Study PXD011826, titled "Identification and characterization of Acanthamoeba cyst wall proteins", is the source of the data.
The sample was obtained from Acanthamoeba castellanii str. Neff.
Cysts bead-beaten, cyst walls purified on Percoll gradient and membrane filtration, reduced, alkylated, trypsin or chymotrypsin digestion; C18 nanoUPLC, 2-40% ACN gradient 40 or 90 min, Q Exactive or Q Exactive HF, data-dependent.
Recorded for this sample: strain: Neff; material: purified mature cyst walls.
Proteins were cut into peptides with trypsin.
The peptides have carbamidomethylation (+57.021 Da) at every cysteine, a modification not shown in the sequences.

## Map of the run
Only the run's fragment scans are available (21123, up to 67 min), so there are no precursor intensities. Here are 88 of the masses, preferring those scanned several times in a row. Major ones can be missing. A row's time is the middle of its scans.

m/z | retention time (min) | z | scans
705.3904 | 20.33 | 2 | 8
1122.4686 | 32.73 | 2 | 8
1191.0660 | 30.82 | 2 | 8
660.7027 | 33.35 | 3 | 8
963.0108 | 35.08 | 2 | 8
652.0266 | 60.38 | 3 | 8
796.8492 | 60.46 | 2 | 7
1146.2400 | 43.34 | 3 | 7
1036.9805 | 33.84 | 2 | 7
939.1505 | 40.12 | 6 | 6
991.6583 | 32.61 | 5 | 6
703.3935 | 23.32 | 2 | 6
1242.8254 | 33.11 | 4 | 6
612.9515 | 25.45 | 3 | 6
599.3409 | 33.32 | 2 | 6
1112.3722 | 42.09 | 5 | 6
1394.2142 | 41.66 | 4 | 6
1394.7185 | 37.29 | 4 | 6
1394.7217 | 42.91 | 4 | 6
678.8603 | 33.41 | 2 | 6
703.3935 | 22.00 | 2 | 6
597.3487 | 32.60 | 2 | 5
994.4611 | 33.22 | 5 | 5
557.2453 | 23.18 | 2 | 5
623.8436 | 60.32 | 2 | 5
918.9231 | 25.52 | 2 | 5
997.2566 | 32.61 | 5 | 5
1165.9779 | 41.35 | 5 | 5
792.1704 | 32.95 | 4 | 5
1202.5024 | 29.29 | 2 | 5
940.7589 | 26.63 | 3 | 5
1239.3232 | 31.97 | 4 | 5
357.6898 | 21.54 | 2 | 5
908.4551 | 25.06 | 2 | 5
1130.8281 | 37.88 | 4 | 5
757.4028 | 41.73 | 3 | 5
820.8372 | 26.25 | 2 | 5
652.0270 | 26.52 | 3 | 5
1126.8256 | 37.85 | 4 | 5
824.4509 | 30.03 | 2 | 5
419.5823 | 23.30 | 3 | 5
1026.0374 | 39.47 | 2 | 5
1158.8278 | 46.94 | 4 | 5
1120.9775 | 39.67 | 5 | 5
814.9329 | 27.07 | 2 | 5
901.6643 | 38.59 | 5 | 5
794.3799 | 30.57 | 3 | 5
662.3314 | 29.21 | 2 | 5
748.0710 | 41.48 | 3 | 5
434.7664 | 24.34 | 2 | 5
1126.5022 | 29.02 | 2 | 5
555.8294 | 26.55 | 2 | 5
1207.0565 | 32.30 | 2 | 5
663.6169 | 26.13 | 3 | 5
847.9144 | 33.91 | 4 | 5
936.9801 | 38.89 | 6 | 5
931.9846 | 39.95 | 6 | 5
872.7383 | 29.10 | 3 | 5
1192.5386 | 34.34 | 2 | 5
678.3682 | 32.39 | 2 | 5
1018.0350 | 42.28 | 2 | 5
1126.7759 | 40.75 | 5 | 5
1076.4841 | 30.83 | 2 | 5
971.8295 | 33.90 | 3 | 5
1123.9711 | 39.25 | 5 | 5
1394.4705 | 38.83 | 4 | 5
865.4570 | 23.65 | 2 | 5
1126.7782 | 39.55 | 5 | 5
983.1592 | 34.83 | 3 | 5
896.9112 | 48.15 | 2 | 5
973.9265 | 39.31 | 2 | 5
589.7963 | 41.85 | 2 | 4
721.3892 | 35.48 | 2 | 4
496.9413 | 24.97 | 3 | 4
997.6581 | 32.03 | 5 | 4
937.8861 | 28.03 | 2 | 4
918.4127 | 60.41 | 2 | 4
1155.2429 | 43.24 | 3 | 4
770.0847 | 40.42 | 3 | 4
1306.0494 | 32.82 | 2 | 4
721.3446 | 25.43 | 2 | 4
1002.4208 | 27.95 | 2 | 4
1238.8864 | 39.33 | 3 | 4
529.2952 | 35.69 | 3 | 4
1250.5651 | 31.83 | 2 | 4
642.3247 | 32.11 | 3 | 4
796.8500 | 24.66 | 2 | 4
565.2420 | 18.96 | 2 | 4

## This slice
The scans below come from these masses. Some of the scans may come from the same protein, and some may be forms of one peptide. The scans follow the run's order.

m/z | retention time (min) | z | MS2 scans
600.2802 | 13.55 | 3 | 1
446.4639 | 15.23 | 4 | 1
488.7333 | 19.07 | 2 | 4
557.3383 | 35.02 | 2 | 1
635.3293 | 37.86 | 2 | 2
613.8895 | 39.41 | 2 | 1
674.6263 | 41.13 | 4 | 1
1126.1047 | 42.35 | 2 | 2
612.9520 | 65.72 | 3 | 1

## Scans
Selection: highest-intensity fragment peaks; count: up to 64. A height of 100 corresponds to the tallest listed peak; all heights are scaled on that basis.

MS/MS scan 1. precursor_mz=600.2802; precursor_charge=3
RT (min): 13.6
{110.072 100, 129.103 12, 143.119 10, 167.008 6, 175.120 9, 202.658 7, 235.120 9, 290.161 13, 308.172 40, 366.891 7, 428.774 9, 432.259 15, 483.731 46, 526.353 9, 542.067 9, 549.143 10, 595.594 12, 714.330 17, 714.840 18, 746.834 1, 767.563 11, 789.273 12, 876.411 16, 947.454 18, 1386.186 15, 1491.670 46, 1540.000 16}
Annotation: y1 at 175.120 | y4 at 432.259 | y8 at 876.411 | y9 at 947.454 | y13 at 1491.670 | b3 at 308.172 | b3-H2O at 290.161 | a2 at 143.119 | int HP at 235.120 | immonium H at 110.072
Potential peptides:
* AVHPYM[Oxidation]HANNTDTVGR, fairly high
Source protein: CBS domain containing protein (ACA1_201400, L8H3G1)

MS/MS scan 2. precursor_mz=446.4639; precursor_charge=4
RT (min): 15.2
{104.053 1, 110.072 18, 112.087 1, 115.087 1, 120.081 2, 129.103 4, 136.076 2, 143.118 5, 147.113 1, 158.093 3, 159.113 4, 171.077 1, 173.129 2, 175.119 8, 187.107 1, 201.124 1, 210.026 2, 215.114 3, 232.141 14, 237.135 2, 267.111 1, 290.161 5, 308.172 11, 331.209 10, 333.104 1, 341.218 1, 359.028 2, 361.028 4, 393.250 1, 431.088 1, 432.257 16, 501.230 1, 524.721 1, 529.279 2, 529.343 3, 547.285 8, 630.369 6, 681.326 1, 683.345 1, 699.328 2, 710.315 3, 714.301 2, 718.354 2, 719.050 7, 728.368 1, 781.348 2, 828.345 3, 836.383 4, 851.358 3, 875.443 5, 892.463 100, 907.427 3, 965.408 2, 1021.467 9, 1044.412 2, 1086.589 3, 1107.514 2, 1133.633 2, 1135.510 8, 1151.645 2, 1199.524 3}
Relative to scan 1, this peptide measures about 15.99 Da lighter. The peaks in common include that scan's b3, y1 and y4.
Annotation: y1 at 175.119 | y2 at 232.141 | y3 at 331.209 | y4 at 432.257 | y5 at 547.285 | b3 at 308.172 | b6 at 699.328 | b7 at 836.383 | b8 at 907.427 | b9 at 1021.467 | b10 at 1135.510 | y1-NH3 at 158.093 | y2-NH3 at 215.114 | b3-H2O at 290.161 | a2 at 143.118 | a10 at 1107.514 | int TV-CO at 173.129 | int TV at 201.124 | int VH at 237.135 | int PYMHAN at 714.301 | immonium M at 104.053 | immonium H at 110.072 | immonium R-NH3 at 112.087 | immonium Y at 136.076
Potential peptides:
* AVHPYMHANNTDTVGR, high
Source protein: CBS domain containing protein (ACA1_201400, L8H3G1)

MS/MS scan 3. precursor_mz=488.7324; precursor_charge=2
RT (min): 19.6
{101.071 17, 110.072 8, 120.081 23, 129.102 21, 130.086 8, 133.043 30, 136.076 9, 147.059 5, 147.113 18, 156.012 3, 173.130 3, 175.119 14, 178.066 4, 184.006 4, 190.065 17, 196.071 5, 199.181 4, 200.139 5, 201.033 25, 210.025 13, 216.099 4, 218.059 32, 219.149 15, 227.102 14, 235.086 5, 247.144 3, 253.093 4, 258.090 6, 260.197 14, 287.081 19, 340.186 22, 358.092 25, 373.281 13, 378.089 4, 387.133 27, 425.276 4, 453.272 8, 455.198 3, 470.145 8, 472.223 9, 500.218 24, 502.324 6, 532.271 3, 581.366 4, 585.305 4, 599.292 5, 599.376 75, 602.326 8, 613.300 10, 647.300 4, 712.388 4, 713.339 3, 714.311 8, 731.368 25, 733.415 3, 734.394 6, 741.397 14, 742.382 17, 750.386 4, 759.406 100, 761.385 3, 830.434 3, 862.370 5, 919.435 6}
Annotation: y1 at 147.113 | y2 at 260.197 | y3 at 373.281 | y4 at 502.324 | y5 at 599.376 | y6 at 759.406 | y7 at 919.435 | b2 at 218.059 | b3 at 378.089 | y1-H2O at 129.102 | y1-NH3 at 130.086 | y5-H2O at 581.366 | y6-H2O at 741.397 | y6-NH3 at 742.382 | a2 at 190.065 | int PE at 227.102 | int CP at 258.090 | int PEI at 340.186 | int CPE at 387.133 | int PEII at 453.272 | int CPEI at 500.218 | immonium C(cam) at 133.043
Potential peptides:
* GCCPEIIK, high
Source protein: Glutathione Stransferase, C-terminal domain containing protein (ACA1_116240, L8H602)

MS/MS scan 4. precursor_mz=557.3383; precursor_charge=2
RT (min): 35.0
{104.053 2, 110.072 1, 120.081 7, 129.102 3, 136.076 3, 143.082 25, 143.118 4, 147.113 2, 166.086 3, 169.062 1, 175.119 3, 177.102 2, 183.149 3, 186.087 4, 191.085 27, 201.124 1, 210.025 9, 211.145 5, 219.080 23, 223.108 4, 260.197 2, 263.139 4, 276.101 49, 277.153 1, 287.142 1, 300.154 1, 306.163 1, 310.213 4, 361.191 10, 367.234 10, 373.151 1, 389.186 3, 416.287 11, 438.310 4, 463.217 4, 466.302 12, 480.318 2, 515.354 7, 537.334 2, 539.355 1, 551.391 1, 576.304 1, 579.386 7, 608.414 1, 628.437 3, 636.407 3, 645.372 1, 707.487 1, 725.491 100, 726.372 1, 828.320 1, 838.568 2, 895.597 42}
Annotation: y1 at 147.113 | y2 at 260.197 | y4 at 416.287 | y5 at 515.354 | y6 at 628.437 | y7 at 725.491 | y8 at 838.568 | y9 at 895.597 | b2 at 219.080 | b3 at 276.101 | b4 at 389.186 | y1-H2O at 129.102 | a2 at 191.085 | a4 at 361.191 | int LP-CO at 183.149 | int LP at 211.145 | int PLV at 310.213 | int PLVG at 367.234 | int PLVGV at 466.302 | int PLVGVL at 579.386 | immonium M at 104.053
Potential peptides:
* SMGLPLVGVLK, high
Source protein: Proteasome assembly chaperone family protein (ACA1_245660, L8GL66)

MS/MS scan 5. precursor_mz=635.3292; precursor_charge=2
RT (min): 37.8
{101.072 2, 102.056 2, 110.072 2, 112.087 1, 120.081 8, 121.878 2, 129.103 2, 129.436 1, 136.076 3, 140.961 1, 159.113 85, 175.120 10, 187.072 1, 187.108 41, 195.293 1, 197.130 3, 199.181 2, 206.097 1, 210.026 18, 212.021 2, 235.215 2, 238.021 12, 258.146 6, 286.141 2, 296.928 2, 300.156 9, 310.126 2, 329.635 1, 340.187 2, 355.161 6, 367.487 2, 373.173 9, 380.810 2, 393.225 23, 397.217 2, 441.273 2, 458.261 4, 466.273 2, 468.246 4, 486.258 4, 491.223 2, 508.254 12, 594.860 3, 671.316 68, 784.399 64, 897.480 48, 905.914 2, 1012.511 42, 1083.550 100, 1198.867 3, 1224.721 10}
Annotation: y1 at 175.120 | y3 at 393.225 | y4 at 508.254 | y5 at 671.316 | y6 at 784.399 | y7 at 897.480 | y8 at 1012.511 | y9 at 1083.550 | b2 at 187.108 | b3 at 258.146 | b4 at 373.173 | b5 at 486.258 | y4-NH3 at 491.223 | b4-H2O at 355.161 | b5-H2O at 468.246 | a2 at 159.113 | a5 at 458.261 | int AD at 187.072 | int VAD at 286.141 | int ADL at 300.156 | immonium R-NH3 at 112.087 | immonium F at 120.081 | immonium Y at 136.076
Potential peptides:
* SVADLIYDFAR, high
Source protein: Proteasome assembly chaperone family protein (ACA1_245660, L8GL66)

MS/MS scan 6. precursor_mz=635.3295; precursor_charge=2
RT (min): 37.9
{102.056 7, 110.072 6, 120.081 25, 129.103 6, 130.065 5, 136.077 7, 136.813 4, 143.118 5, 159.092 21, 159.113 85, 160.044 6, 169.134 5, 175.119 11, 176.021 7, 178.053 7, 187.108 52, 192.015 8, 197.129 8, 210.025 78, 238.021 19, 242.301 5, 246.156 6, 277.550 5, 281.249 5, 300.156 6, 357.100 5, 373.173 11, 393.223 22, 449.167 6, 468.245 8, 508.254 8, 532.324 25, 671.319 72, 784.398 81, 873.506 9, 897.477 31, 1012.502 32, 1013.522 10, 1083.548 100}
The same precursor as scan 5 and at about the same time. The peaks in common include that scan's y1, y3, y4, y5, y6, y7, y8 and y9.
Annotation: y1 at 175.119 | y2 at 246.156 | y3 at 393.223 | y4 at 508.254 | y5 at 671.319 | y6 at 784.398 | y7 at 897.477 | y8 at 1012.502 | y9 at 1083.548 | b2 at 187.108 | b4 at 373.173 | b5-H2O at 468.245 | a2 at 159.113 | int ADL at 300.156 | immonium F at 120.081 | immonium Y at 136.077
Potential peptides:
* SVADLIYDFAR, high
Source protein: Proteasome assembly chaperone family protein (ACA1_245660, L8GL66)

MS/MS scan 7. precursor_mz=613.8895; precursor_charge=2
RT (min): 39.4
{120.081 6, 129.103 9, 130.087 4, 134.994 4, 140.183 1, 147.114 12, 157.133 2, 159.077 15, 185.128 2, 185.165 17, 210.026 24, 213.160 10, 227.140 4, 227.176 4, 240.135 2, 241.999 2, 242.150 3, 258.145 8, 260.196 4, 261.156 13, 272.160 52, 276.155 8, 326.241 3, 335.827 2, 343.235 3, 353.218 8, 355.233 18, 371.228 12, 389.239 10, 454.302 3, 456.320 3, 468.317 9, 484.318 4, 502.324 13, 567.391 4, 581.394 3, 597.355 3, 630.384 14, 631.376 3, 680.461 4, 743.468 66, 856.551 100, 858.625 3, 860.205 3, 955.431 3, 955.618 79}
Annotation: y1 at 147.114 | y2 at 276.155 | y3 at 389.239 | y4 at 502.324 | y5 at 630.384 | y6 at 743.468 | y7 at 856.551 | y8 at 955.618 | b2 at 159.077 | b3 at 272.160 | b4 at 371.228 | b5 at 484.318 | y1-H2O at 129.103 | y1-NH3 at 130.087 | y2-H2O at 258.145 | b4-H2O at 353.218 | a4 at 343.235 | a5 at 456.320 | int AI-CO at 157.133 | int AI at 185.128 | int IV-CO at 185.165 | int IV at 213.160 | int LL at 227.176 | int LQ at 242.150 | int IVL at 326.241 | int LLQ at 355.233 | int VLLQ at 454.302 | int LLQL at 468.317
Potential peptides:
* SAIVLLQLLEK, high
Source protein: Proteasome assembly chaperone family protein (ACA1_245660, L8GL66)

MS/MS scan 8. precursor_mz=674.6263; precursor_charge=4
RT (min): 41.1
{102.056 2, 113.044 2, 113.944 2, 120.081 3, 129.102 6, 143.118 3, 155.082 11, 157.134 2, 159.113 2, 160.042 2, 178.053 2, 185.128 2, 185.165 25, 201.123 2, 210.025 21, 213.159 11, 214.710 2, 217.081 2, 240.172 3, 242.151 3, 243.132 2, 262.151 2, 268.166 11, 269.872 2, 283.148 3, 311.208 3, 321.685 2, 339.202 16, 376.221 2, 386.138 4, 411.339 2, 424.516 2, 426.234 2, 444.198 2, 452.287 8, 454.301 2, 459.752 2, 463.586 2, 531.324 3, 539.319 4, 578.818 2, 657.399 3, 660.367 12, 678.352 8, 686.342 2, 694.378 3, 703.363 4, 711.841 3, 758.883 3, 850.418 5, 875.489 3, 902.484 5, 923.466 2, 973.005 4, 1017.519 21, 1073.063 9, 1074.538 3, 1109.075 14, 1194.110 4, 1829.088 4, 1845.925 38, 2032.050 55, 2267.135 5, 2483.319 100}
Annotation: y4 at 531.324 | y5 at 660.367 | y7 at 902.484 | y8 at 1017.519 | y11^2 at 694.378 | y12^2 at 758.883 | y15 at 1845.925 | y15^2 at 923.466 | y16^2 at 973.005 | y17 at 2032.050 | y18^2 at 1073.063 | y22 at 2483.319 | b2 at 213.159 | y1-H2O at 129.102 | y5-H2O^2 at 321.685 | a2 at 185.165 | int PG at 155.082 | int IA-CO at 157.134 | int IA at 185.128 | int IS at 201.123 | int SE at 217.081 | int GIA at 242.151 | int EL at 243.132 | int PGI at 268.166 | int PGIA at 339.202 | int PGIAI at 452.287 | int PGIAIS at 539.319 | immonium E at 102.056
Potential peptides:
* LVPGIAISVSELEKLEDELEEVRK, fairly high
Source protein: Proteasome assembly chaperone family protein (ACA1_245660, L8GL66)

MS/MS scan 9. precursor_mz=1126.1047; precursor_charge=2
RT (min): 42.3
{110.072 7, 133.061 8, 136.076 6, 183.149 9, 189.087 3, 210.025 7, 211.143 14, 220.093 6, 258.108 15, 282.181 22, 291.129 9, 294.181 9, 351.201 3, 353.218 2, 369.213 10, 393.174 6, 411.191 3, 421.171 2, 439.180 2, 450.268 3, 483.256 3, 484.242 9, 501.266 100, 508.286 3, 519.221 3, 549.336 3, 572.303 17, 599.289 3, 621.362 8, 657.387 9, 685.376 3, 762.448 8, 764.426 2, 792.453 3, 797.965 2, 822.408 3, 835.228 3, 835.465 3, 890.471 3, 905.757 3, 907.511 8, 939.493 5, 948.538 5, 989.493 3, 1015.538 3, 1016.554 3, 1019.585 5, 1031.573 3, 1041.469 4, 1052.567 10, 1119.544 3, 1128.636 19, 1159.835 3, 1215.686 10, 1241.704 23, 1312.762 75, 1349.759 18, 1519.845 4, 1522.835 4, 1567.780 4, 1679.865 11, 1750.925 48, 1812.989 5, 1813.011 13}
Annotation: y1 at 133.061 | y2 at 220.093 | y3 at 291.129 | y5 at 501.266 | y6 at 572.303 | y7 at 685.376 | y15 at 1519.845 | y18 at 1813.011 | b2 at 189.087 | b4 at 439.180 | b17 at 1750.925 | b20^2 at 1016.554 | y5-H2O at 483.256 | y5-NH3 at 484.242 | b3-H2O at 258.108 | b4-H2O at 421.171 | int PL-CO at 183.149 | int PL at 211.143 | int LAP at 282.181 | int PPV at 294.181 | int PPVG at 351.201 | int PVGV at 353.218 | int PLAS at 369.213 | int PPVGV at 450.268 | int PPVGVV at 549.336 | immonium H at 110.072 | immonium Y at 136.076
Potential peptides:
* TSSYPPVGVVTLHDLLAPLASN, fairly high
Source protein: CBS domain containing protein (ACA1_201400, L8H3G1)

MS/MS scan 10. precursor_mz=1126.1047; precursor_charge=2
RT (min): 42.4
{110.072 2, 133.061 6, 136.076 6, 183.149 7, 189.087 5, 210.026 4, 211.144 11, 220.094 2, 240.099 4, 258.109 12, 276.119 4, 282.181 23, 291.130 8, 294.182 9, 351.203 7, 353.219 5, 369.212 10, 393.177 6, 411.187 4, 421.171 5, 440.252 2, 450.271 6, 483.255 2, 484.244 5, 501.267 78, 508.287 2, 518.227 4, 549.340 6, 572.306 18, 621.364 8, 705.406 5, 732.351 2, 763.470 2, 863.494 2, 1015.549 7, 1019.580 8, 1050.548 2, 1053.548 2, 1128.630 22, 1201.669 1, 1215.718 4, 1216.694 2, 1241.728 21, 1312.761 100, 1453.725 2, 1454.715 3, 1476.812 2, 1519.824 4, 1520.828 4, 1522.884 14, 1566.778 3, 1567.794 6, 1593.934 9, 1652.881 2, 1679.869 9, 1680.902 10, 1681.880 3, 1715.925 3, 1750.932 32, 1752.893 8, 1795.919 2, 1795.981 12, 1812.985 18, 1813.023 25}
Same precursor as scan 9 and at about the same time. Recurring here: scan 9's b17, y1, y2, y3, y5, y6, y15 and y18.
Annotation: y1 at 133.061 | y2 at 220.094 | y3 at 291.130 | y5 at 501.267 | y6 at 572.306 | y10 at 1050.548 | y15 at 1519.824 | y18 at 1813.023 | b2 at 189.087 | b3 at 276.119 | b7 at 732.351 | b12 at 1201.669 | b14 at 1453.725 | b16 at 1679.869 | b17 at 1750.932 | y5-H2O at 483.255 | y5-NH3 at 484.244 | y18-NH3 at 1795.981 | b3-H2O at 258.109 | b4-H2O at 421.171 | b5-H2O at 518.227 | int LAP at 282.181 | int PPV at 294.182 | int PPVG at 351.203 | int PVGV at 353.219 | int PLAS at 369.212 | int PPVGV at 450.271 | int PPVGVV at 549.340 | immonium H at 110.072 | immonium Y at 136.076 | y15 iso1 at 1520.828
Potential peptides:
* TSSYPPVGVVTLHDLLAPLASN, high
Source protein: CBS domain containing protein (ACA1_201400, L8H3G1)

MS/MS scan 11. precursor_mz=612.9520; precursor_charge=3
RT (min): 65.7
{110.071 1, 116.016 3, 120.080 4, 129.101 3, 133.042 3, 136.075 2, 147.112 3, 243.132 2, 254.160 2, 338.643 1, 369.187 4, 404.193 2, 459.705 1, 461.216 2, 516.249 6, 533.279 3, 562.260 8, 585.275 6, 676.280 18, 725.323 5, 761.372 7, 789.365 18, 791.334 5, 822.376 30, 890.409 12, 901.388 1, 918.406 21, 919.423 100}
Annotation: y1 at 147.112 | y7 at 919.423 | y15^2 at 890.409 | b9 at 918.406 | b9^2 at 459.705 | y1-H2O at 129.101 | b9-NH3 at 901.388 | int EI at 243.132 | immonium C(cam) at 133.042 | immonium Y at 136.075
Potential peptides:
* GGYWPDGKGCCPEIIK, fairly high
Source protein: Glutathione Stransferase, C-terminal domain containing protein (ACA1_116240, L8H602)

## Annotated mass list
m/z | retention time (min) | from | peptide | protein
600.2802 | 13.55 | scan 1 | AVHPYM[Oxidation]HANNTDTVGR | CBS domain containing protein (L8H3G1)
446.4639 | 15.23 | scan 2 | AVHPYMHANNTDTVGR | CBS domain containing protein (L8H3G1)
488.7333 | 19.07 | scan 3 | GCCPEIIK | Glutathione Stransferase, C-terminal domain containing protein (L8H602)
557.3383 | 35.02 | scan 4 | SMGLPLVGVLK | Proteasome assembly chaperone family protein (L8GL66)
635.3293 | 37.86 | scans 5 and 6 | SVADLIYDFAR | Proteasome assembly chaperone family protein (L8GL66)
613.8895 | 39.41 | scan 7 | SAIVLLQLLEK | Proteasome assembly chaperone family protein (L8GL66)
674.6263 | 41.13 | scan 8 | LVPGIAISVSELEKLEDELEEVRK | Proteasome assembly chaperone family protein (L8GL66)
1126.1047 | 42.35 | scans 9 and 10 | TSSYPPVGVVTLHDLLAPLASN | CBS domain containing protein (L8H3G1)
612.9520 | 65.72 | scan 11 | GGYWPDGKGCCPEIIK | Glutathione Stransferase, C-terminal domain containing protein (L8H602)

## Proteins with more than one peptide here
- Scans 1, 2, 9 and 10: 2 peptides of CBS domain containing protein (ACA1_201400, L8H3G1). These scans cover residues 275-290 and 316-337 of its 337 residues.
- Scans 3 and 11: 2 peptides of Glutathione Stransferase, C-terminal domain containing protein (ACA1_116240, L8H602). These scans cover residues 37-52 of its 507 residues.
- Scans 4, 5, 6, 7 and 8: 4 peptides of Proteasome assembly chaperone family protein (ACA1_245660, L8GL66). These scans cover residues 91-101, 144-154 and 365-399 of its 419 residues.